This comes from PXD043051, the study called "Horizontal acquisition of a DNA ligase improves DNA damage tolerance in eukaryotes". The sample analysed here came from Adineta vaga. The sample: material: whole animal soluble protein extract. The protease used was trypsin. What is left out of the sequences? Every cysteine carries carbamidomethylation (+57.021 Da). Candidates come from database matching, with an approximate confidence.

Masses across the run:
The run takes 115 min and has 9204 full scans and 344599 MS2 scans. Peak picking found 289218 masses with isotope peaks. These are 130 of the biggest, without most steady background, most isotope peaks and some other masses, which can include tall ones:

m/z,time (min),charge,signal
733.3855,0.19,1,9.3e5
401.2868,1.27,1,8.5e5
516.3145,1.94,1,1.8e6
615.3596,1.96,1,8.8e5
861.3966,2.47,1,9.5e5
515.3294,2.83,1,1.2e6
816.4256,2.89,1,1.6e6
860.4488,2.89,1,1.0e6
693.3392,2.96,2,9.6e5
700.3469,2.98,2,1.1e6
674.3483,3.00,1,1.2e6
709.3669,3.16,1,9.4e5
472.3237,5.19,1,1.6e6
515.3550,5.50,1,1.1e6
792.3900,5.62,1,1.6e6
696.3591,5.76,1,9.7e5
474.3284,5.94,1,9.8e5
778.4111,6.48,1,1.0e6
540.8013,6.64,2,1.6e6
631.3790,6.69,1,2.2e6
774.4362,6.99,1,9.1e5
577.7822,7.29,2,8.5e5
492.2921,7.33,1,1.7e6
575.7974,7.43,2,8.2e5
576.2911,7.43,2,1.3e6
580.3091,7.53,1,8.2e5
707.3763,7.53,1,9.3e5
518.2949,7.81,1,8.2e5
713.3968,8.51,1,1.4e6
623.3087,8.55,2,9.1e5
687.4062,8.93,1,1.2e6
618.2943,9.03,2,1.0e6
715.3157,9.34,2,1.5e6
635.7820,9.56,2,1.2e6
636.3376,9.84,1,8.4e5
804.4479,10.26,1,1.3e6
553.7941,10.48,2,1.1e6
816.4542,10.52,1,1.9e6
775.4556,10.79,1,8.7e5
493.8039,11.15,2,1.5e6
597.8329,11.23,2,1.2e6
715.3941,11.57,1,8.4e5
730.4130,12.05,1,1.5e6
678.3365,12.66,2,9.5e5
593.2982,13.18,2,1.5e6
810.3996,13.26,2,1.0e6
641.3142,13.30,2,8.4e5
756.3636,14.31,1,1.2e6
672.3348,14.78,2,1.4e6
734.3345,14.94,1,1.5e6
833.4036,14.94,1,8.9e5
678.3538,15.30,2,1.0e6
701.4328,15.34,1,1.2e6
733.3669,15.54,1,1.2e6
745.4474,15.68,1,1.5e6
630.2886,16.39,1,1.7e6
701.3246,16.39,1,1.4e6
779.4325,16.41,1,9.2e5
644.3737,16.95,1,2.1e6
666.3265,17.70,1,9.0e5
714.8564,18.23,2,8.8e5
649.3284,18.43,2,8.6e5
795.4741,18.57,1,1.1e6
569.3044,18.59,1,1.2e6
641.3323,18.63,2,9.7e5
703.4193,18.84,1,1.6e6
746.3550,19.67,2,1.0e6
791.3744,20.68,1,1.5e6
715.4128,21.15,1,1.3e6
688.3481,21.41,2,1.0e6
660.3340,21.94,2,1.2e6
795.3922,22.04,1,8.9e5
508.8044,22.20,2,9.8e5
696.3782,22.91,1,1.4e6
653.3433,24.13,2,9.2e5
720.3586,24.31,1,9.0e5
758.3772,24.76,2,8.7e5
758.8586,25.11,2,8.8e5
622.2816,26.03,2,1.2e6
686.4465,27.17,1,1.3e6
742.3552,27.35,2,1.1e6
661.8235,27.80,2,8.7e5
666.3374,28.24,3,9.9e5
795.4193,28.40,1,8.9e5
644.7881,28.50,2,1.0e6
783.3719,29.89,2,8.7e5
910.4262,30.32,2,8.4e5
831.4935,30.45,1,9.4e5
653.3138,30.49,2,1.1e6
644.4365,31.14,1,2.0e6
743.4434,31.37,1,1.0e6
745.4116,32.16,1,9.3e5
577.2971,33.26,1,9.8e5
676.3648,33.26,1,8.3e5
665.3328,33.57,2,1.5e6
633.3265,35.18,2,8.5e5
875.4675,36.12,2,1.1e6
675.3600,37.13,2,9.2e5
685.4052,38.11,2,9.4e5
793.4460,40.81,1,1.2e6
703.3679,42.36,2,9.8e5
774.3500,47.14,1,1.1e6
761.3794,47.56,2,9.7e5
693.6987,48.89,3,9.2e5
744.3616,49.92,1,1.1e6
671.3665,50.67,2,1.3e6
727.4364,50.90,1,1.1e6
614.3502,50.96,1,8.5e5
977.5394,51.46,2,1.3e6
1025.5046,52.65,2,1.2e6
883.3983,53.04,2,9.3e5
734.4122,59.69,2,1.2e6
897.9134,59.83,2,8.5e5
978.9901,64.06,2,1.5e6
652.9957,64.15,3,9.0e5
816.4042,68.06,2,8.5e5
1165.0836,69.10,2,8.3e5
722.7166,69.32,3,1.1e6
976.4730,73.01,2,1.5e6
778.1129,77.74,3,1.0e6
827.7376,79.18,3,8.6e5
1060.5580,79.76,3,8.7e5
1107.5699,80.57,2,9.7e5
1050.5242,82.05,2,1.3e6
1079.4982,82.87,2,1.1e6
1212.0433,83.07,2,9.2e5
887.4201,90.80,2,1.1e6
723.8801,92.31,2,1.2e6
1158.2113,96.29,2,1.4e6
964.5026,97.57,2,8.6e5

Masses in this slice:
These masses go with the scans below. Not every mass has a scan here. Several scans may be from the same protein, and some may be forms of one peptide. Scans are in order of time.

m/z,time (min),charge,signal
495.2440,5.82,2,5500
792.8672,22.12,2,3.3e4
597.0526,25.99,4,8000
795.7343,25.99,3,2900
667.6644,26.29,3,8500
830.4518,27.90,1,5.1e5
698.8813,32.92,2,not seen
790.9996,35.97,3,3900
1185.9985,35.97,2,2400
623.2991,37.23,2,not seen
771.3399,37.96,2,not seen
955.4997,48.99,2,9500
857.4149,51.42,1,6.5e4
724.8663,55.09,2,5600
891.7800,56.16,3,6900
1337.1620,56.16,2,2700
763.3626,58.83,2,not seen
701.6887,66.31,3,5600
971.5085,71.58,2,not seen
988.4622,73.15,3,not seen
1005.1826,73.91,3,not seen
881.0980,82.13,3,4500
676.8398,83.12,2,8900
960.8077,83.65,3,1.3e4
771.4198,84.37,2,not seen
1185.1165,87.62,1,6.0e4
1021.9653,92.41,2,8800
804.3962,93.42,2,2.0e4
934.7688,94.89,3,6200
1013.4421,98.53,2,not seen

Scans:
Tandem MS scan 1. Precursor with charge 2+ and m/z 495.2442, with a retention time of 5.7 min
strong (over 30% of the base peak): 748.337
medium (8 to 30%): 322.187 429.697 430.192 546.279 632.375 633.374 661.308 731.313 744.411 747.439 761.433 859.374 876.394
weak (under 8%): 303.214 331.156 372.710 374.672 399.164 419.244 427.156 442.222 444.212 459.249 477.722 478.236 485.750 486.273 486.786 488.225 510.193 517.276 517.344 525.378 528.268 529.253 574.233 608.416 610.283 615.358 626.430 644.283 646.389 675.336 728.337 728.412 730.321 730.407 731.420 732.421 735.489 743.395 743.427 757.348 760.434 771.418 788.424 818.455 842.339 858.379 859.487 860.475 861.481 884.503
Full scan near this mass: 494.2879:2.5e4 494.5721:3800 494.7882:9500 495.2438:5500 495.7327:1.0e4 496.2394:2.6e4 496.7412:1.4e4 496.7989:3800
Rank 1: LQSDSHFR, 0.99
Protein: Protein kinase domain-containing protein (EDS130_LOCUS2427, A0A813PGG2, Adineta ricciae)
Fragment annotation:
ion	m/z
y2	322.187
y3	459.249
y4	546.279
y5	661.308
y5(2+)	331.156
y6	748.337
y6(2+)	374.672
y7	876.394
b4	444.212
y3-NH3	442.222
y4-H2O	528.268
y4-NH3	529.253
y5-NH3	644.283
y6-H2O	730.321
y6-NH3	731.313
y7-H2O	858.379
y7-NH3	859.374
y7-H2O(2+)	429.697
y7-NH3(2+)	430.192
internal SDSH	427.156

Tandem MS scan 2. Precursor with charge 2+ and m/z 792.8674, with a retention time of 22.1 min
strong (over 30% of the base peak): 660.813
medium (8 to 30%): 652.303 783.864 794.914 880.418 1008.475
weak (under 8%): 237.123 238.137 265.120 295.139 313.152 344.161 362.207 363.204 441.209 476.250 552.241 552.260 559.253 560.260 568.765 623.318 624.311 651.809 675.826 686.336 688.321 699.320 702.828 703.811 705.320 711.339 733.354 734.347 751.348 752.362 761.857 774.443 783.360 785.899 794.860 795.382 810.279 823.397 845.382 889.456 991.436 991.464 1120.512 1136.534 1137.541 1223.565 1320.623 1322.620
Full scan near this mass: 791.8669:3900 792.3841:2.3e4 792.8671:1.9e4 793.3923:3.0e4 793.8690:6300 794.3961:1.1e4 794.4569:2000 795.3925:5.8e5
Rank 1: YTPSQQGAEFNSGAK, 0.99
Protein: SKI-interacting protein SKIP SNW domain-containing protein (EDS130_LOCUS2197, A0A813PEP3, Adineta ricciae)
Fragment annotation:
ion	m/z
y4	362.207
y5	476.250
y6	623.318
y7	752.362
y8	823.397
y9	880.418
y10	1008.475
y11	1136.534
y11(2+)	568.765
y12	1223.565
y13	1320.623
y13(2+)	660.813
y14(2+)	711.339
b2	265.120
b6	705.320
y7-H2O	734.347
y10-NH3	991.436
y11-NH3(2+)	560.260
y13-H2O(2+)	651.809
y13-NH3(2+)	652.303
y14-NH3(2+)	702.828
b3-H2O	344.161
b5-H2O	559.253
a2	237.123
p-H2O(2+)	783.864
internal PSQ-H2O	295.139
internal PSQ	313.152
internal PSQQ	441.209
y11 isotope	1137.541

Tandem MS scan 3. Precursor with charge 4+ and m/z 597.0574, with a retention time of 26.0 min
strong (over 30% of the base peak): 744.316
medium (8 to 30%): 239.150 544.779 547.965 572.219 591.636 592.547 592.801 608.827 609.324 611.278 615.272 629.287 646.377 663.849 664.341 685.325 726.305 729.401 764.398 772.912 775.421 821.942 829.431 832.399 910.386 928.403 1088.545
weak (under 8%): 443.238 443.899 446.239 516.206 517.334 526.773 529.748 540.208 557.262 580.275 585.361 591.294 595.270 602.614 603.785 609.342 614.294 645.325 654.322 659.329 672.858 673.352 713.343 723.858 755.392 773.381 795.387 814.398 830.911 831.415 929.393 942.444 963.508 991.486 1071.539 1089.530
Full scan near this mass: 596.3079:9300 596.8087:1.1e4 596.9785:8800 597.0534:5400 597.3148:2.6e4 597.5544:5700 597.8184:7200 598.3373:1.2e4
Rank 1: EVREDDPSLQKPSEEEIKEK, 0.90
Protein: SKI-interacting protein SKIP SNW domain-containing protein (EDS130_LOCUS2197, A0A813PEP3, Adineta ricciae)
Fragment annotation:
ion	m/z
y4	517.334
y5	646.377
y6	775.421
y8	991.486
y9	1088.545
y9(2+)	544.779
y10(2+)	608.827
y11(2+)	672.858
y12(2+)	729.401
y13(2+)	772.912
y14(3+)	547.965
b5	629.287
b6	744.316
b8	928.403
y9-NH3	1071.539
y11-H2O(2+)	663.849
y11-NH3(2+)	664.341
y13-NH3(2+)	764.398
b5-H2O	611.278
b6-H2O	726.305
b8-H2O	910.386
p-H2O(4+)	592.547
p-NH3(4+)	592.801
internal REDD	516.206
internal PSEEE	572.219
y10(2+) isotope	609.324

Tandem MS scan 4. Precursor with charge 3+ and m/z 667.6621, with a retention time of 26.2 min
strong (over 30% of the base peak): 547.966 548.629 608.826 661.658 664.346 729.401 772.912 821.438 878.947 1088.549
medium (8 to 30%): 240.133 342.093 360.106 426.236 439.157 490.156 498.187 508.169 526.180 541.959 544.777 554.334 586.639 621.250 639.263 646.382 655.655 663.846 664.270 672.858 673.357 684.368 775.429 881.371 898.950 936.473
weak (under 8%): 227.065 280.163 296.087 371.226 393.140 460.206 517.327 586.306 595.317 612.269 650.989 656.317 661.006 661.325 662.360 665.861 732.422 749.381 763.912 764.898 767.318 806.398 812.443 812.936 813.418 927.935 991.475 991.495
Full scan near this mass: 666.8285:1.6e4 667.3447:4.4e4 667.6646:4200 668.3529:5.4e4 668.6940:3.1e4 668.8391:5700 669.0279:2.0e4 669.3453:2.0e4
Against scan 3, this peptide measures about 384.24 Da lighter. The peaks in common include scan 3's y8, y9, y9(2+), y10(2+), y11(2+), y12(2+), y13(2+) and y14(3+).
Rank 1: EDDPSLQKPSEEEIKEK, 0.99
Protein: SKI-interacting protein SKIP SNW domain-containing protein (EDS130_LOCUS2197, A0A813PEP3, Adineta ricciae)
Fragment annotation:
ion	m/z
y4	517.327
y5	646.382
y6	775.429
y8	991.495
y9	1088.549
y9(2+)	544.777
y10(2+)	608.826
y11(2+)	672.858
y12(2+)	729.401
y13(2+)	772.912
y14(2+)	821.438
y14(3+)	547.966
y15(2+)	878.947
y15(3+)	586.306
y16(2+)	936.473
b3	360.106
b16(2+)	927.935
y11-H2O(2+)	663.846
y11-NH3(2+)	664.346
y13-H2O(2+)	763.912
y14-H2O(2+)	812.443
y14-NH3(2+)	812.936
b2-H2O	227.065
b3-H2O	342.093
b5-H2O	526.180
b6-H2O	639.263
b7-H2O	767.318
p-H2O(3+)	661.658
internal PSLQ	426.236
internal PSLQK	554.334
y15(3+) isotope	586.639
y11(2+) isotope	673.357

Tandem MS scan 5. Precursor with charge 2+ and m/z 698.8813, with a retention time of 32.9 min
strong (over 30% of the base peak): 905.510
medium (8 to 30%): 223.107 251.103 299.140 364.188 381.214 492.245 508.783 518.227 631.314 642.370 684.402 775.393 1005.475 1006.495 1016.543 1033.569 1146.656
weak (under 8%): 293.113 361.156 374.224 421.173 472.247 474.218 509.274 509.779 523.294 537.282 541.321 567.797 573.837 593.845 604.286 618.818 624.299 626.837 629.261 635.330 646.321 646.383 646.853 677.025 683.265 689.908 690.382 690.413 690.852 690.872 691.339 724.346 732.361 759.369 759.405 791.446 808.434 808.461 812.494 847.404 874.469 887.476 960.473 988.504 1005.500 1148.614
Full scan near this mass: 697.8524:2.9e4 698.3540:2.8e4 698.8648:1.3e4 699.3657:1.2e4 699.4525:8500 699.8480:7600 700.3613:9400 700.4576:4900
Rank 1: SYLQPYEQLKK, 0.75
Protein: Protein kinase domain-containing protein (EDS130_LOCUS2427, A0A813PGG2, Adineta ricciae), if the peptide is right
Fragment annotation:
ion	m/z
y6	808.461
y7	905.510
y8	1033.569
y9	1146.656
b2	251.103
b3	364.188
b4	492.245
y8-NH3	1016.543
y10-NH3(2+)	646.853
a2	223.107
internal YE	293.113
internal YEQ	421.173
internal QPYE	518.227
internal PYEQL	631.314
internal PYEQLK	759.405

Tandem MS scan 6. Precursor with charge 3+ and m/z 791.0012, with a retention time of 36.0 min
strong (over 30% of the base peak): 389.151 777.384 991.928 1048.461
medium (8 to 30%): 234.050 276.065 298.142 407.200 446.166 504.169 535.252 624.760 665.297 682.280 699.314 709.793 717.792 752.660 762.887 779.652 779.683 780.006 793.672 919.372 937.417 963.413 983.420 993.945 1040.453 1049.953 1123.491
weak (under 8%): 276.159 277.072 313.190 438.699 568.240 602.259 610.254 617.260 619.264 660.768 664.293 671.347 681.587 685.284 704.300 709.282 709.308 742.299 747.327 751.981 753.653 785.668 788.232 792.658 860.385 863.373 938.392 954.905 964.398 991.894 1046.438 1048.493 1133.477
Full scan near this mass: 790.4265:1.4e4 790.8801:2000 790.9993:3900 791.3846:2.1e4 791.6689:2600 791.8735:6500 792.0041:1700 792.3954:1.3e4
Rank 1: DCIGSNTKEENEACLDQMEK, 0.90
Protein: Rhodanese domain-containing protein (EDS130_LOCUS3966, A0A814BH47, Adineta ricciae)
Fragment annotation:
ion	m/z
y2	276.159
y3	407.200
y4	535.252
y9	1123.491
y10(2+)	619.264
y16(2+)	963.413
y17(2+)	991.928
y18(2+)	1048.461
y18(3+)	699.314
y19(3+)	752.660
b2	276.065
b3	389.151
b4	446.166
b8(2+)	438.699
b11(2+)	624.760
y10-H2O(2+)	610.254
y16-NH3(2+)	954.905
y17-NH3(2+)	983.420

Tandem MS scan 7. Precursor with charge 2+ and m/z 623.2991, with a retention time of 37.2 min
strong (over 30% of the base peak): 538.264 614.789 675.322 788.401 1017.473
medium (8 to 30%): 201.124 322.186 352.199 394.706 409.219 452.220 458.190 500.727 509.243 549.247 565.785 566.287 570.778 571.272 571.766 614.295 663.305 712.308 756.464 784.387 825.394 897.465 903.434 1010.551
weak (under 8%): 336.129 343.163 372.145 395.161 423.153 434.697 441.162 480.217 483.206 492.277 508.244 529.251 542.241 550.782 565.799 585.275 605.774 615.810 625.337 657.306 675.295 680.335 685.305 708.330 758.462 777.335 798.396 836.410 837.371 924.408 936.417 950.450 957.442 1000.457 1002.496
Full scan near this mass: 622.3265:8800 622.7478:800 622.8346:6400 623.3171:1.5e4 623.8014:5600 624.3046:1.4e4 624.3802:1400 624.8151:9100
Rank 1: DLNDLHESFR, 0.99
Protein: Protein kinase domain-containing protein (EDS130_LOCUS2427, A0A813PGG2, Adineta ricciae)
Fragment annotation:
ion	m/z
y2	322.186
y3	409.219
y4	538.264
y5	675.322
y6	788.401
y6(2+)	394.706
y7	903.434
y7(2+)	452.220
y8	1017.473
y8(2+)	509.243
y9(2+)	565.785
b3	343.163
b4	458.190
b5	571.272
b6	708.330
b7	837.371
b8	924.408
y5-H2O	657.306
y8-NH3	1000.457
y8-NH3(2+)	500.727
b4-NH3	441.162
a2	201.124
a6	680.335
p-H2O(2+)	614.295
p-NH3(2+)	614.789
internal NDLH	480.217
y9(2+) isotope	566.287

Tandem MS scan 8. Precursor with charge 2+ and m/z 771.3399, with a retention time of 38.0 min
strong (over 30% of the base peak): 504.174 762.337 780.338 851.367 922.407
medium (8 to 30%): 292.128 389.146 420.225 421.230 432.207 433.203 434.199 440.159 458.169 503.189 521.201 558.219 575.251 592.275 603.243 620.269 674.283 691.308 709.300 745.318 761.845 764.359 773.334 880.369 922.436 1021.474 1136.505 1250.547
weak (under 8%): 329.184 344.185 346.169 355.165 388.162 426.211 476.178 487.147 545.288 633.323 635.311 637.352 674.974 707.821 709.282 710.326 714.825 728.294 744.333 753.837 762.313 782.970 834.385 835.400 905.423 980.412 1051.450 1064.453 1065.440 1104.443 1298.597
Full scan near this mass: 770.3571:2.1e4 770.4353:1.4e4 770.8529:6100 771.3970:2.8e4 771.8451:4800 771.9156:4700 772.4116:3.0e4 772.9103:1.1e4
Rank 1: QYNDVAAACEWSK, 0.99
Protein: Protein kinase domain-containing protein (EDS130_LOCUS2427, A0A813PGG2, Adineta ricciae)
Fragment annotation:
ion	m/z
y3	420.225
y5	709.300
y6	780.338
y7	851.367
y8	922.407
y9	1021.474
y10	1136.505
y11	1250.547
b2	292.128
b4	521.201
b5	620.269
b6	691.308
b7	762.337
y6-H2O	762.313
b3-H2O	388.162
b3-NH3	389.146
b4-H2O	503.189
b4-NH3	504.174
b5-NH3	603.243
b6-NH3	674.283
b7-H2O	744.333
b7-NH3	745.318
b10-H2O	1104.443
a5	592.275

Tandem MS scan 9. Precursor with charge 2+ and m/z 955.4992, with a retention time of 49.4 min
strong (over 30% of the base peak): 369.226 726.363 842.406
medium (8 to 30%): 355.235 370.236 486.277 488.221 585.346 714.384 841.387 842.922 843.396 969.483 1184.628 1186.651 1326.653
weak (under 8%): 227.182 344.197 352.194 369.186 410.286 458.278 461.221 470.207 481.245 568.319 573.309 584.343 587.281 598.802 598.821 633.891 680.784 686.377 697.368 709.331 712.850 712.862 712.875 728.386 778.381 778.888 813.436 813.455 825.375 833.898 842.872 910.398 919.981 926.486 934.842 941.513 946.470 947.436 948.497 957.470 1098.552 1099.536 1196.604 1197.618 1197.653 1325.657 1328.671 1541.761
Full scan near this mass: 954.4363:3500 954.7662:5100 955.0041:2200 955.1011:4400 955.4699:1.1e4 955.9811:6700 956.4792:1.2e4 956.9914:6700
Rank 1: IIQMVEVQKDPMEPPR, 0.99
Protein: SKI-interacting protein SKIP SNW domain-containing protein (EDS130_LOCUS2197, A0A813PEP3, Adineta ricciae)
Fragment annotation:
ion	m/z
y3	369.226
y6	726.363
y7	841.387
y8	969.483
y10	1196.604
y10(2+)	598.802
y11	1325.657
y12(2+)	712.862
y13(2+)	778.381
y14(2+)	842.406
b3	355.235
b4	486.277
b5	585.346
b6	714.384
b7	813.455
b8	941.513
b10	1184.628
b13	1541.761
y3-NH3	352.194
y4-NH3	481.245
y6-NH3	709.331
y14-NH3(2+)	833.898
b5-NH3	568.319
b6-NH3	697.368
a4	458.278
internal QMVE	488.221
y13(2+) isotope	778.888

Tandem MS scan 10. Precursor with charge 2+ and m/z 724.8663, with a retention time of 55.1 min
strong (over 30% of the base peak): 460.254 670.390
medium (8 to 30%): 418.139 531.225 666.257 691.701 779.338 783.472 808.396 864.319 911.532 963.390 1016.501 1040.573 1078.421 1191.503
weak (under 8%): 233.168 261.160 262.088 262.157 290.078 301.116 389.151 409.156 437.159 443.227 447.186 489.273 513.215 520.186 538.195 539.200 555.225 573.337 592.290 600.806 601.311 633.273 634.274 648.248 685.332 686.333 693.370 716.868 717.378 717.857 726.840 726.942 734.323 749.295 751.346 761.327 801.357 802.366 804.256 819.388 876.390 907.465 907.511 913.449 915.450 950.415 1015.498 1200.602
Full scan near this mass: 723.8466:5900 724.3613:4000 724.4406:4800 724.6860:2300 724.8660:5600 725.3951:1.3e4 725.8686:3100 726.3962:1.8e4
Rank 1: TFCEQLPIPTSR, 0.99
Protein: Protein kinase domain-containing protein (EDS130_LOCUS2427, A0A813PGG2, Adineta ricciae)
Fragment annotation:
ion	m/z
y4	460.254
y5	573.337
y6	670.390
y7	783.472
y8	911.532
y9	1040.573
y10	1200.602
y10(2+)	600.806
b3	409.156
b4	538.195
b5	666.257
b6	779.338
b7	876.390
y4-NH3	443.227
y10-NH3(2+)	592.290
b4-H2O	520.186
b5-H2O	648.248
b6-H2O	761.327
a6	751.346
internal CE	290.078
internal CEQ	418.139
internal CEQL	531.225
y10(2+) isotope	601.311

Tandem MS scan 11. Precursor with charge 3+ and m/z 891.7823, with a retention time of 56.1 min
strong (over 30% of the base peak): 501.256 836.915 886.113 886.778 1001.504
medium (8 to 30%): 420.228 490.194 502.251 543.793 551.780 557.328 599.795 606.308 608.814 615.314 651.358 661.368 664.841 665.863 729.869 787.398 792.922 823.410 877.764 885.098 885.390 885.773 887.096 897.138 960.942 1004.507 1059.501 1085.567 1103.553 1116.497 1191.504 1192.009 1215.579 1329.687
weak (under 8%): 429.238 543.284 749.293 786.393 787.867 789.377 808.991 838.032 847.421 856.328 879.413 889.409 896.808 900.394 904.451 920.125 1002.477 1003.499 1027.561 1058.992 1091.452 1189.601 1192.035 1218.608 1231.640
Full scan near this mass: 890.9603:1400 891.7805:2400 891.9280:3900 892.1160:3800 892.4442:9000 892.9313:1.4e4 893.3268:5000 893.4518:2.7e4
Rank 1: ILDSKPTGCISGVENTPGGEIQWSK, 0.90
Protein: Protein kinase domain-containing protein (EDS130_LOCUS2427, A0A813PGG2, Adineta ricciae)
Fragment annotation:
ion	m/z
y3	420.228
y5	661.368
y7	847.421
y8	904.451
y9	1001.504
y9(2+)	501.256
y10(2+)	551.780
y20(2+)	1058.992
b4	429.238
b5	557.328
b10	1085.567
b10(2+)	543.284
b12(2+)	615.314
b13(2+)	664.841
b15(2+)	786.393
b16(2+)	836.915
y11-H2O(2+)	599.795
y23-NH3(2+)	1215.579
b12-H2O(2+)	606.308
p-H2O(3+)	885.773
p-NH3(3+)	886.113
y20(2+) isotope	1059.501

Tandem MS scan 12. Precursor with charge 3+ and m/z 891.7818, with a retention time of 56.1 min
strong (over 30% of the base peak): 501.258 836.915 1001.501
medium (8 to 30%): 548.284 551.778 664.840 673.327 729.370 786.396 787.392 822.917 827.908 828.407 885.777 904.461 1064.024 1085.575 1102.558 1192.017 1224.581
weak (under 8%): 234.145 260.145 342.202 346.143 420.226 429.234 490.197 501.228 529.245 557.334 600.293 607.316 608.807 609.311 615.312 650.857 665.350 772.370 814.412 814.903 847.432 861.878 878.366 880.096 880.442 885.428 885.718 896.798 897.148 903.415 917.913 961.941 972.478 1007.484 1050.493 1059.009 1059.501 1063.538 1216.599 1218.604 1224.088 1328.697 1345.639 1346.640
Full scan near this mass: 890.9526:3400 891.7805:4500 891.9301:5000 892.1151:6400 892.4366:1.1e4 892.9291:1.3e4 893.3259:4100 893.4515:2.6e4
Same precursor as scan 11 and at about the same time. The peaks in common include that scan's b16(2+), y3, y7, y8, y9, y9(2+), y10(2+) and y20(2+).
Rank 1: ILDSKPTGCISGVENTPGGEIQWSK, 0.99
Protein: Protein kinase domain-containing protein (EDS130_LOCUS2427, A0A813PGG2, Adineta ricciae)
Fragment annotation:
ion	m/z
y2	234.145
y3	420.226
y4	548.284
y7	847.432
y8	904.461
y9	1001.501
y9(2+)	501.258
y10	1102.558
y10(2+)	551.778
y11	1216.599
y11(2+)	608.807
y12	1345.639
y12(2+)	673.327
y20(2+)	1059.009
y23(2+)	1224.088
b3	342.202
b4	429.234
b5	557.334
b9	972.478
b10	1085.575
b12(2+)	615.312
b13	1328.697
b13(2+)	664.840
b14(2+)	729.370
b15(2+)	786.396
b16(2+)	836.915
b17(2+)	885.428
b21(2+)	1063.538
y11-NH3(2+)	600.293
y20-NH3(2+)	1050.493
b16-H2O(2+)	827.908
b16-NH3(2+)	828.407
p-H2O(3+)	885.777
internal PTGCI	529.245
y11(2+) isotope	609.311
y20(2+) isotope	1059.501
y23(2+) isotope	1224.581
y12 isotope	1346.640

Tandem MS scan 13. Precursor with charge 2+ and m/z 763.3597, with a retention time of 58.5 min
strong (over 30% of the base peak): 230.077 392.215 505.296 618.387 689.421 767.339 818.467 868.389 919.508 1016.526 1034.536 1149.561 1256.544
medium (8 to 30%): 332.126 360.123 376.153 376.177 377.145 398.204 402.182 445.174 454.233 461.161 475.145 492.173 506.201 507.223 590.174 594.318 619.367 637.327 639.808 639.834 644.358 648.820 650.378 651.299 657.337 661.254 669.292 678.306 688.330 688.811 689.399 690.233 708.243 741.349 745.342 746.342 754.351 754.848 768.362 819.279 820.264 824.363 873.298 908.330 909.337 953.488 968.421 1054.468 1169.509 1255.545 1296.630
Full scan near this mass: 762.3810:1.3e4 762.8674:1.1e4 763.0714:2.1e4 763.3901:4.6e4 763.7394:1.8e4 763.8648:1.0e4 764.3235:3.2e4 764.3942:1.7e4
Rank 1: DNFDDTEALISASK, 0.99
Protein: SKI-interacting protein SKIP SNW domain-containing protein (EDS130_LOCUS2197, A0A813PEP3, Adineta ricciae)
Fragment annotation:
ion	m/z
y4	392.215
y5	505.296
y6	618.387
y7	689.421
y8	818.467
y9	919.508
y10	1034.536
y11	1149.561
y12	1296.630
y12(2+)	648.820
b2	230.077
b3	377.145
b4	492.173
b6	708.243
b8	908.330
y10-H2O	1016.526
y12-H2O(2+)	639.808
b3-NH3	360.123
b4-NH3	475.145
b5-NH3	590.174
b6-H2O	690.233
b7-H2O	819.279
b7-NH3	820.264
p-H2O(2+)	754.351
p-NH3(2+)	754.848

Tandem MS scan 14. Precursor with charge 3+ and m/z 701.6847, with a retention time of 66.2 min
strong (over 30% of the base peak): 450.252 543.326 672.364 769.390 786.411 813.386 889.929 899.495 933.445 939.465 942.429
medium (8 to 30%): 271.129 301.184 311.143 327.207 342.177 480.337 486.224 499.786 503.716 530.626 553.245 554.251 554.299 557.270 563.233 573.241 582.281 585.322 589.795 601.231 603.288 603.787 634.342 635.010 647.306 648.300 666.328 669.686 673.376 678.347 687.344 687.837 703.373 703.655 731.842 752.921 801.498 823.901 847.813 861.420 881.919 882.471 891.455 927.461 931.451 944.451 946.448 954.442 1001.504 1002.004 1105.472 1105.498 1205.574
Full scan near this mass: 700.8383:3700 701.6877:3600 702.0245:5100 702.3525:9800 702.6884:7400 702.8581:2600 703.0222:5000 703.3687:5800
Rank 1: SDFHNVIEYVINENKPGK, 0.99
Protein: Rhodanese domain-containing protein (EDS130_LOCUS3966, A0A814BH47, Adineta ricciae)
Fragment annotation:
ion	m/z
y3	301.184
y5	543.326
y6	672.364
y7	786.411
y8	899.495
y8(2+)	450.252
y9(2+)	499.786
b5	601.231
b7	813.386
b8	942.429
b9	1105.498
b9(2+)	553.245
y7-NH3	769.390
y8-NH3	882.471
a5	573.241

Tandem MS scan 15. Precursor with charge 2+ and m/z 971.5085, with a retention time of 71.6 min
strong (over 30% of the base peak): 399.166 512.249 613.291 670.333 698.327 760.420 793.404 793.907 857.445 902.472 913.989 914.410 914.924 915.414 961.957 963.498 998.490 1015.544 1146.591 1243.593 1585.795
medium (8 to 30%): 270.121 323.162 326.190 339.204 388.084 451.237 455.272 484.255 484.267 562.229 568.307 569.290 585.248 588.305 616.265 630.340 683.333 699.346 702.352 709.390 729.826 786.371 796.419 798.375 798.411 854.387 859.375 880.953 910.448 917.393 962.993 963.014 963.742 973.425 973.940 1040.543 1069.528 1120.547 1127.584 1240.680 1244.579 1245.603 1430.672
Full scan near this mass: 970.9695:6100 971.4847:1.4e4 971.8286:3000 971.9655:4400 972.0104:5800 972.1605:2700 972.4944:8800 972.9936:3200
Rank 1: DIKPDNIMLSININGER, 0.99
Protein: Protein kinase domain-containing protein (EDS130_LOCUS2427, A0A813PGG2, Adineta ricciae)
Fragment annotation:
ion	m/z
y5	588.305
y6	702.352
y8	902.472
y9	1015.544
y10	1146.591
y11(2+)	630.340
y14	1585.795
y14(2+)	793.404
y15(2+)	857.445
y16(2+)	913.989
b5	569.290
b6	683.333
b7	796.419
b9	1040.543
b10	1127.584
y7-NH3	798.411
b3-H2O	339.204
p-NH3(2+)	962.993
y14(2+) isotope	793.907

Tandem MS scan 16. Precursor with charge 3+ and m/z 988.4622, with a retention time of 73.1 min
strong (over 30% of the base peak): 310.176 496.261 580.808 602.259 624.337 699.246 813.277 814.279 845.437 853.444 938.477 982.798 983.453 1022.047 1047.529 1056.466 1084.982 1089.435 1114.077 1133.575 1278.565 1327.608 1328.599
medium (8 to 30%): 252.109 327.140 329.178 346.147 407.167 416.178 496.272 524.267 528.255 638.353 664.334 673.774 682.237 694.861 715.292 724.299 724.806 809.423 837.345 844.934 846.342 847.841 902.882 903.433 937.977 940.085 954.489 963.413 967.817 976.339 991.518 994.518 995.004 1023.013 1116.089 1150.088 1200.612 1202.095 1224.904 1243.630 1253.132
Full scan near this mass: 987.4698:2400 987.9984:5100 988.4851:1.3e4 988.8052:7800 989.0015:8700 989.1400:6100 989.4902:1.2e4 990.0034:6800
Rank 1: [Acetyl]-CEETHNYLWATQDILGHGATSQVYK, 0.99
Protein: Protein kinase domain-containing protein (EDS130_LOCUS2427, A0A813PGG2, Adineta ricciae)
Fragment annotation:
ion	m/z
y2	310.176
y5	624.337
y8	853.444
y10	1047.529
y10(2+)	524.267
y11(2+)	580.808
y13(2+)	694.861
y15(2+)	809.423
y16(2+)	844.934
y17(2+)	937.977
y18(2+)	994.518
b5	699.246
b6	813.277
b7	976.339
b8	1089.435
b10(2+)	673.774
b11(2+)	724.299
b23(2+)	1327.608
y22-NH3(2+)	1243.630
b11-H2O(2+)	715.292
b13-NH3(2+)	837.345
p-NH3(3+)	982.798
internal HN	252.109
internal ATQD	416.178
internal HNYL	528.255
b11(2+) isotope	724.806
y16(2+) isotope	845.437
y17(2+) isotope	938.477

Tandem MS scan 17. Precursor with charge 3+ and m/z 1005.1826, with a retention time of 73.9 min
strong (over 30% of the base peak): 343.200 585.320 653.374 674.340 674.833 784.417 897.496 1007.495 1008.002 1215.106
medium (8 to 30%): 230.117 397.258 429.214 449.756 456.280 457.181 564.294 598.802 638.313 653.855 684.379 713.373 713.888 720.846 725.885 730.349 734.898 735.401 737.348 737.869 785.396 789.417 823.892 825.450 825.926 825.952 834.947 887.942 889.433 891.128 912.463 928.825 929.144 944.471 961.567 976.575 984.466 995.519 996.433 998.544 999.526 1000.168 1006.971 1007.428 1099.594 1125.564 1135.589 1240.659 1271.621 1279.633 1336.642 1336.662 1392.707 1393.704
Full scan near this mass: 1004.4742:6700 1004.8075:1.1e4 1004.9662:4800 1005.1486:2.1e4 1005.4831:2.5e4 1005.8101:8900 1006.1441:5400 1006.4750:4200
Rank 1: TQLIEYQHILQTAQCSTTIMQQHLK, 0.99
Protein: Protein kinase domain-containing protein (EDS130_LOCUS2427, A0A813PGG2, Adineta ricciae)
Fragment annotation:
ion	m/z
y3	397.258
y5	653.374
y6	784.417
y7	897.496
y8	998.544
y9	1099.594
y12(2+)	737.869
y14(2+)	823.892
y15(2+)	887.942
y16(2+)	944.471
y20(2+)	1215.106
y21(2+)	1279.633
y23(2+)	1392.707
b2	230.117
b3	343.200
b4	456.280
b5	585.320
b11(2+)	684.379
b12(2+)	734.898
b12-H2O(2+)	725.885
b14-H2O(2+)	825.450
b14-NH3(2+)	825.926
b12(2+) isotope	735.401
b14-H2O(2+) isotope	825.952

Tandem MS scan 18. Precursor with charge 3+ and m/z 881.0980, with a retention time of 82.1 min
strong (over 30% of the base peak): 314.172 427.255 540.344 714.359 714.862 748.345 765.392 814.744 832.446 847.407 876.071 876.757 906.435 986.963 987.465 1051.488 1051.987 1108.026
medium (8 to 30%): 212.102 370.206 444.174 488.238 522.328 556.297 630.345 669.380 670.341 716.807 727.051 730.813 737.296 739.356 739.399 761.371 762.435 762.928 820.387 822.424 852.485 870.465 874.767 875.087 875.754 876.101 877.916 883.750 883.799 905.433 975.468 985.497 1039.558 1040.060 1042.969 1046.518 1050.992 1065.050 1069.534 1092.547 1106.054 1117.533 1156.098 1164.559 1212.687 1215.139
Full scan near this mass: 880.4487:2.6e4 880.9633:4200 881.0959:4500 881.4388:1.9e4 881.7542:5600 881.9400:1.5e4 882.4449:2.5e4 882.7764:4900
Rank 1: EALLIEYCN[Deamidated]GGSLHNVLELPENR, 0.60
Protein: Protein kinase domain-containing protein (EDS130_LOCUS2427, A0A813PGG2, Adineta ricciae), if the peptide is right
Fragment annotation:
ion	m/z
y7	870.465
y13(2+)	739.399
y16(2+)	905.433
y17(2+)	986.963
y18(2+)	1051.488
y19(2+)	1108.026
y20(2+)	1164.559
b3	314.172
b4	427.255
b5	540.344
b6	669.380
b7	832.446
y18-NH3(2+)	1042.969
b5-H2O	522.328
b16-NH3(2+)	877.916
y17(2+) isotope	987.465
y18(2+) isotope	1051.987

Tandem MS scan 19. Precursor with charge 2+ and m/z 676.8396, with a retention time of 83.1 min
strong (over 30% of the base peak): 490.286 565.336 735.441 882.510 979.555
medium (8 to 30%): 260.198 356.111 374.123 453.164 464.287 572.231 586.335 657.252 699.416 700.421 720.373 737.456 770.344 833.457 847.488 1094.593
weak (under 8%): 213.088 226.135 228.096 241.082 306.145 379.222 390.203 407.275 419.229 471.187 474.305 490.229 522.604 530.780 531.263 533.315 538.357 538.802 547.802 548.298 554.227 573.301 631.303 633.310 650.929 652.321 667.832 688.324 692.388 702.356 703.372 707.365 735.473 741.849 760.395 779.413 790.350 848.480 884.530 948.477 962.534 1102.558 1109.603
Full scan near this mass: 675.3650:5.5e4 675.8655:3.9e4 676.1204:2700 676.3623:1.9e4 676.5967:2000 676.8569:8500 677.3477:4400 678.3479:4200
Rank 1: EEDPFGLTGFLK, 0.99
Protein: SKI-interacting protein SKIP SNW domain-containing protein (EDS130_LOCUS2197, A0A813PEP3, Adineta ricciae)
Fragment annotation:
ion	m/z
y2	260.198
y4	464.287
y5	565.336
y7	735.441
y8	882.510
y9	979.555
y9(2+)	490.286
y10	1094.593
y10(2+)	547.802
b3	374.123
y9-NH3	962.534
b2-H2O	241.082
b3-H2O	356.111
b4-H2O	453.164
b6-H2O	657.252
b7-H2O	770.344
p-H2O(2+)	667.832
internal DP	213.088
internal TGF	306.145
internal FGLT	419.229
internal PFGLTG	573.301

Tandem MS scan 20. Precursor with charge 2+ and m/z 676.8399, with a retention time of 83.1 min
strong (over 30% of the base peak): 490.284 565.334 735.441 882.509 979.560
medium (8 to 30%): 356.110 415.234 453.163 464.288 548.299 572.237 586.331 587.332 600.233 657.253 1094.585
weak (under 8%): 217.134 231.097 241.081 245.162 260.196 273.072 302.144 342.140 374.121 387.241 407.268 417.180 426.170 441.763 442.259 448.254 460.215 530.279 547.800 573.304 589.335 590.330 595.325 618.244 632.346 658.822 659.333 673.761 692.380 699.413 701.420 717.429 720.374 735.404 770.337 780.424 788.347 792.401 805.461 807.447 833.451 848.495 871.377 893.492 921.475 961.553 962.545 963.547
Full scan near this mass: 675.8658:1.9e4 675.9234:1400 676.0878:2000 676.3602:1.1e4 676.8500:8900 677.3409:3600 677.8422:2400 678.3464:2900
The same precursor as scan 19 and at about the same time. Shared peaks include that scan's y4, y5, y7, y8, y9, y9(2+), y10 and y10(2+).
Rank 1: EEDPFGLTGFLK, 0.99
Protein: SKI-interacting protein SKIP SNW domain-containing protein (EDS130_LOCUS2197, A0A813PEP3, Adineta ricciae)
Fragment annotation:
ion	m/z
y2	260.196
y3	407.268
y4	464.288
y5	565.334
y7	735.441
y8	882.509
y8(2+)	441.763
y9	979.560
y9(2+)	490.284
y10	1094.585
y10(2+)	547.800
b3	374.121
b5	618.244
b7	788.347
y5-NH3	548.299
y7-H2O	717.429
y9-H2O	961.553
y9-NH3	962.545
b2-H2O	241.081
b3-H2O	356.110
b4-H2O	453.163
b5-H2O	600.233
b6-H2O	657.253
b7-H2O	770.337
b8-H2O	871.377
a2	231.097
internal PFGL	415.234
internal DPFG	417.180
internal PFGLTG	573.304

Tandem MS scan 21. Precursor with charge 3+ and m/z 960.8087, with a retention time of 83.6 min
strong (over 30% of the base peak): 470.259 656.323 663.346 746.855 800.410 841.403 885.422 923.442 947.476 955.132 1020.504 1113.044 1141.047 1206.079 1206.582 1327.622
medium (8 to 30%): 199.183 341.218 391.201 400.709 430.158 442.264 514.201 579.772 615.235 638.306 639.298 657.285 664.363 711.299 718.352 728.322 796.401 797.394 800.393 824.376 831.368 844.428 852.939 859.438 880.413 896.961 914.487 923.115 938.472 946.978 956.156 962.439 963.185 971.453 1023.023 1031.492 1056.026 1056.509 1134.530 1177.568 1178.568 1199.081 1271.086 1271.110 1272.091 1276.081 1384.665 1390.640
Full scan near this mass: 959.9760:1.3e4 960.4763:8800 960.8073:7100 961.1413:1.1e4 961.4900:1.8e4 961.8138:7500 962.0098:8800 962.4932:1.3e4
Rank 1: LINEGENAFTSLVGTEEYIHPDLYR, 0.99
Protein: Protein kinase domain-containing protein (EDS130_LOCUS2427, A0A813PGG2, Adineta ricciae)
Fragment annotation:
ion	m/z
y5	663.346
y6	800.410
y6(2+)	400.709
y11(2+)	718.352
y12(2+)	746.855
y13(2+)	796.401
y14(2+)	852.939
y16(2+)	946.978
y17(2+)	1020.504
y18(2+)	1056.026
y19(2+)	1113.044
y20(2+)	1177.568
y21(2+)	1206.079
y23(2+)	1327.622
y23(3+)	885.422
y24(3+)	923.115
b3	341.218
b4	470.259
b6	656.323
b8	841.403
y14-NH3(2+)	844.428
y16-NH3(2+)	938.472
b6-H2O	638.306
b6-NH3	639.298
b8-NH3	824.376
b9-NH3	971.453
b22-H2O(2+)	1206.582
a2	199.183
a4	442.264
p-NH3(3+)	955.132
internal NEGE	430.158
y24(3+) isotope	923.442
y16(2+) isotope	947.476

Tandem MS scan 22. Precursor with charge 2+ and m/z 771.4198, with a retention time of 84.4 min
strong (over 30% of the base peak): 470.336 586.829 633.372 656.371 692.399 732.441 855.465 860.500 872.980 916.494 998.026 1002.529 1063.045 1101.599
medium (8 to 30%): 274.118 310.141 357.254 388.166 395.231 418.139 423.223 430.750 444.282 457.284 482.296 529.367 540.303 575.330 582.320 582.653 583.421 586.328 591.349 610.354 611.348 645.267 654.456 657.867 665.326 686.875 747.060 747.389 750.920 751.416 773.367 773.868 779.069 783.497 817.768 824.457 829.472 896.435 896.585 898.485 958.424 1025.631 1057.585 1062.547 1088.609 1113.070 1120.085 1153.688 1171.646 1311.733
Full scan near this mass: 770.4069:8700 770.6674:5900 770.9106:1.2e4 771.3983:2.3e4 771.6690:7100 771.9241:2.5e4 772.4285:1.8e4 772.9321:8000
Rank 1: ETPLVFYTFSPIK, 0.65; else ETPLVFYTFSPLK, 0.35
The I/L forms fit the peaks equally well.
Protein: Protein kinase domain-containing protein (EDS130_LOCUS2427, A0A813PGG2, Adineta ricciae)
Fragment annotation, assuming the first:
ion	m/z
y3	357.254
y4	444.282
y5	591.349
y6	692.399
y7	855.465
y8	1002.529
y9	1101.599
y11	1311.733
y11(2+)	656.371
b5	540.303
b3-H2O	310.141
b4-H2O	423.223
internal PLVF	457.284

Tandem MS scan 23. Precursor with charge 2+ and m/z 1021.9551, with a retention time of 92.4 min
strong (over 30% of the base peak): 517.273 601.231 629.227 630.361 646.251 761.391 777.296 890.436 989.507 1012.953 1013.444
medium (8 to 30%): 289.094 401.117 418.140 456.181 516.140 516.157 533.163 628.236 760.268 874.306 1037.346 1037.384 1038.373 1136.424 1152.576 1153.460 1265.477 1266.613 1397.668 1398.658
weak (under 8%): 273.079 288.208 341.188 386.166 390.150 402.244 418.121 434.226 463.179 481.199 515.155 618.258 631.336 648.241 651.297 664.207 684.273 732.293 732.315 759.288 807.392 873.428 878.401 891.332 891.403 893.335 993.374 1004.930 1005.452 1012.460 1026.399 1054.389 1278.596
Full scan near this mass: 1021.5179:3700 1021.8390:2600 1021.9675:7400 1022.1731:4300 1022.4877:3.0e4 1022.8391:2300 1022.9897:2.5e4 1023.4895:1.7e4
Rank 1: QCEDIMNYVEMIDNLR, 0.99
Protein: Protein kinase domain-containing protein (EDS130_LOCUS2427, A0A813PGG2, Adineta ricciae)
Fragment annotation:
ion	m/z
y2	288.208
y3	402.244
y4	517.273
y5	630.361
y6	761.391
y7	890.436
y8	989.507
y9	1152.576
y10	1266.613
y11	1397.668
b2	289.094
b3	418.140
b4	533.163
b5	646.251
b6	777.296
b7	891.332
b8	1054.389
b9	1153.460
y7-NH3	873.428
b3-NH3	401.117
b4-H2O	515.155
b4-NH3	516.140
b5-H2O	628.236
b5-NH3	629.227
b6-H2O	759.288
b6-NH3	760.268
b7-NH3	874.306
b8-NH3	1037.384
b9-NH3	1136.424
b10-NH3	1265.477
a3	390.150
a5	618.258
a8	1026.399
p-H2O(2+)	1012.953
p-NH3(2+)	1013.444

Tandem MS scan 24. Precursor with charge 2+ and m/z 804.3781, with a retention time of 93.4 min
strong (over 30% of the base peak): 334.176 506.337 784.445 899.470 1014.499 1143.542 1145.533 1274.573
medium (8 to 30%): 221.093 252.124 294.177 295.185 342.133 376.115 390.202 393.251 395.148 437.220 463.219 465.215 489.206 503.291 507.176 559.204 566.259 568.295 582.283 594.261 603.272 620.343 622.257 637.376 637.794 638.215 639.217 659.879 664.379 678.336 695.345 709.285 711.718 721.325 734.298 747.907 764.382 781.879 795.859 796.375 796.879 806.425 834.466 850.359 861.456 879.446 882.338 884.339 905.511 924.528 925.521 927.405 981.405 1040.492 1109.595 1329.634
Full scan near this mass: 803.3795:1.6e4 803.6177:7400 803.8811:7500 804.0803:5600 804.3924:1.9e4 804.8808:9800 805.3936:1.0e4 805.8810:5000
Rank 1: YGLMEDDFMLVFK, 0.99
Protein: Protein kinase domain-containing protein (EDS130_LOCUS2427, A0A813PGG2, Adineta ricciae)
Fragment annotation:
ion	m/z
y3	393.251
y4	506.337
y5	637.376
y6	784.445
y7	899.470
y8	1014.499
y9	1143.542
y10	1274.573
y10(2+)	637.794
b2	221.093
b3	334.176
b4	465.215
b5	594.261
b6	709.285
y5-NH3	620.343
a4	437.220
p-NH3(2+)	795.859
internal MED	376.115
internal LMED	489.206
internal EDDF	507.176

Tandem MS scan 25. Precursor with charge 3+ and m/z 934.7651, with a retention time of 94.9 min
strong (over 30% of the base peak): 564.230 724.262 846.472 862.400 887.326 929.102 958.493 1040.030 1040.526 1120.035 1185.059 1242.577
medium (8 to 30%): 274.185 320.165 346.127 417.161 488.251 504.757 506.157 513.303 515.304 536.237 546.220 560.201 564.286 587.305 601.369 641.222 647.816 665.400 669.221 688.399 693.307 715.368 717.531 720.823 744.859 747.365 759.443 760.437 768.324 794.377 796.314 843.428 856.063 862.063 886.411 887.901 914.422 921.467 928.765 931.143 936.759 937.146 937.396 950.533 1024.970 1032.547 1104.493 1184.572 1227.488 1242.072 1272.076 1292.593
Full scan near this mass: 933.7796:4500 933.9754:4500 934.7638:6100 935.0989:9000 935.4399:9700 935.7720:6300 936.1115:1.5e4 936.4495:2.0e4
Rank 1: FATDECYPNLVQIFHDYNEWIK, 0.90
Protein: Protein kinase domain-containing protein (EDS130_LOCUS2427, A0A813PGG2, Adineta ricciae)
Fragment annotation:
ion	m/z
y8	1104.493
y15(2+)	958.493
y16(2+)	1040.030
y17(2+)	1120.035
y18(2+)	1184.572
y19(2+)	1242.072
y20(2+)	1292.593
y20(3+)	862.063
b3	320.165
b5	564.230
b6	724.262
b7	887.326
b20(2+)	1272.076
b5-H2O	546.220
a5	536.237
p-H2O(3+)	928.765
p-NH3(3+)	929.102
internal TDE	346.127
internal ATDE	417.161
internal YPNL	488.251
internal TDEC	506.157
internal PNLVQI	665.400
y20(3+) isotope	862.400
y16(2+) isotope	1040.526
y19(2+) isotope	1242.577

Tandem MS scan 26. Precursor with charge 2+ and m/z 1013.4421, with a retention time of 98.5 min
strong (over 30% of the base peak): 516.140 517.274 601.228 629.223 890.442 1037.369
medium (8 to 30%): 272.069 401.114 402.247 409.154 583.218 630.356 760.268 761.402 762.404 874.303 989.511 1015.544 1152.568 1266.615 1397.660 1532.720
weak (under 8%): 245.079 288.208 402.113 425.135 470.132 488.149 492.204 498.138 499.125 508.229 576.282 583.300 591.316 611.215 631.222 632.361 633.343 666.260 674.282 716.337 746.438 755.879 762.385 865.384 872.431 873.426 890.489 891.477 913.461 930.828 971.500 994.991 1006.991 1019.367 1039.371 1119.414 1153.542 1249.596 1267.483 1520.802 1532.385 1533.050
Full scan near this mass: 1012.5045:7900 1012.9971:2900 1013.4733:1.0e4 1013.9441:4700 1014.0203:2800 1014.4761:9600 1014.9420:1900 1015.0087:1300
Relative to scan 23, this peptide measures about 17.03 Da lighter. The peaks in common include that scan's y4, y5, y6, y7, y8, y9, y10 and y11. Shifted by that mass: that scan's b2 to 272.069, b3 to 401.114, b4 to 516.140, b5 to 629.223, b6 to 760.268.
Rank 1: [Gln->pyro-Glu]-QCEDIMNYVEMIDNLR, 0.99
Protein: Protein kinase domain-containing protein (EDS130_LOCUS2427, A0A813PGG2, Adineta ricciae)
Fragment annotation:
ion	m/z
y2	288.208
y3	402.247
y4	517.274
y5	630.356
y6	761.402
y7	890.442
y8	989.511
y9	1152.568
y10	1266.615
y11	1397.660
y12(2+)	755.879
b2	272.069
b3	401.114
b4	516.140
b5	629.223
b6	760.268
b7	874.303
b8	1037.369
y7-H2O	872.431
y7-NH3	873.426
y8-H2O	971.500
y10-NH3	1249.596
b4-H2O	498.138
b5-H2O	611.215
b8-H2O	1019.367
b9-NH3	1119.414
a4	488.149
a5	601.228
internal ED	245.079
internal MNY	409.154

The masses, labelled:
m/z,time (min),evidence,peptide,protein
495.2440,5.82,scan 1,LQSDSHFR,Protein kinase domain-containing protein (A0A813PGG2)
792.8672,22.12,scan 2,YTPSQQGAEFNSGAK,SKI-interacting protein SKIP SNW domain-containing protein (A0A813PEP3)
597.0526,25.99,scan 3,EVREDDPSLQKPSEEEIKEK,SKI-interacting protein SKIP SNW domain-containing protein (A0A813PEP3)
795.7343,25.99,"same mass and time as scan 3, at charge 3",EVREDDPSLQKPSEEEIKEK,SKI-interacting protein SKIP SNW domain-containing protein (A0A813PEP3)
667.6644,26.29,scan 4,EDDPSLQKPSEEEIKEK,SKI-interacting protein SKIP SNW domain-containing protein (A0A813PEP3)
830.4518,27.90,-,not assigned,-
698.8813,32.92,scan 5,SYLQPYEQLKK (uncertain),"Protein kinase domain-containing protein (A0A813PGG2), if the peptide is right"
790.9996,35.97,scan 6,DCIGSNTKEENEACLDQMEK,Rhodanese domain-containing protein (A0A814BH47)
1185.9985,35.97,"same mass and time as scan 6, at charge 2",DCIGSNTKEENEACLDQMEK,Rhodanese domain-containing protein (A0A814BH47)
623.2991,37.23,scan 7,DLNDLHESFR,Protein kinase domain-containing protein (A0A813PGG2)
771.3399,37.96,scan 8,QYNDVAAACEWSK,Protein kinase domain-containing protein (A0A813PGG2)
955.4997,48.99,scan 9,IIQMVEVQKDPMEPPR,SKI-interacting protein SKIP SNW domain-containing protein (A0A813PEP3)
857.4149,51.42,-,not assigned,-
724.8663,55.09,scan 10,TFCEQLPIPTSR,Protein kinase domain-containing protein (A0A813PGG2)
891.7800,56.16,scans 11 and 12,ILDSKPTGCISGVENTPGGEIQWSK,Protein kinase domain-containing protein (A0A813PGG2)
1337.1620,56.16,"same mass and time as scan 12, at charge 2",ILDSKPTGCISGVENTPGGEIQWSK,Protein kinase domain-containing protein (A0A813PGG2)
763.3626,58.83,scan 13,DNFDDTEALISASK,SKI-interacting protein SKIP SNW domain-containing protein (A0A813PEP3)
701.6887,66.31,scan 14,SDFHNVIEYVINENKPGK,Rhodanese domain-containing protein (A0A814BH47)
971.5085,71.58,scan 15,DIKPDNIMLSININGER,Protein kinase domain-containing protein (A0A813PGG2)
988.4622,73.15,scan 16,[Acetyl]-CEETHNYLWATQDILGHGATSQVYK,Protein kinase domain-containing protein (A0A813PGG2)
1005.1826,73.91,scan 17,TQLIEYQHILQTAQCSTTIMQQHLK,Protein kinase domain-containing protein (A0A813PGG2)
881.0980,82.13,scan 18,EALLIEYCN[Deamidated]GGSLHNVLELPENR (uncertain),"Protein kinase domain-containing protein (A0A813PGG2), if the peptide is right"
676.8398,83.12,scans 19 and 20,EEDPFGLTGFLK,SKI-interacting protein SKIP SNW domain-containing protein (A0A813PEP3)
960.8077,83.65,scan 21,LINEGENAFTSLVGTEEYIHPDLYR,Protein kinase domain-containing protein (A0A813PGG2)
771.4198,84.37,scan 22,ETPLVFYTFSPIK (I or L uncertain),Protein kinase domain-containing protein (A0A813PGG2)
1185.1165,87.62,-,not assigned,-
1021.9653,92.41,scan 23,QCEDIMNYVEMIDNLR,Protein kinase domain-containing protein (A0A813PGG2)
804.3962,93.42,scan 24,YGLMEDDFMLVFK,Protein kinase domain-containing protein (A0A813PGG2)
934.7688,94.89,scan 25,FATDECYPNLVQIFHDYNEWIK,Protein kinase domain-containing protein (A0A813PGG2)
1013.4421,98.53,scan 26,[Gln->pyro-Glu]-QCEDIMNYVEMIDNLR,Protein kinase domain-containing protein (A0A813PGG2)

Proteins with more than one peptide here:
- Scans 1, 7, 8, 10, 11, 12, 15, 16, 17, 21, 22, 23, 24, 25 and 26: 13 peptides of Protein kinase domain-containing protein (EDS130_LOCUS2427, A0A813PGG2, Adineta ricciae). These scans cover residues 2-26, 127-139, 157-173, 185-209, 269-293, 404-428, 447-459, 470-494, 668-677, 688-695, 710-731 and 750-765 of its 875 residues. Scans 5 and 18 may belong here too.
- Scans 2, 3, 4, 9, 13, 19 and 20: 6 peptides of SKI-interacting protein SKIP SNW domain-containing protein (EDS130_LOCUS2197, A0A813PEP3, Adineta ricciae). These scans cover residues 122-141, 177-191, 194-209, 447-460 and 486-497 of its 538 residues.
- Scans 6 and 14: 2 peptides of Rhodanese domain-containing protein (EDS130_LOCUS3966, A0A814BH47, Adineta ricciae). These scans cover residues 74-91 and 161-180 of its 219 residues.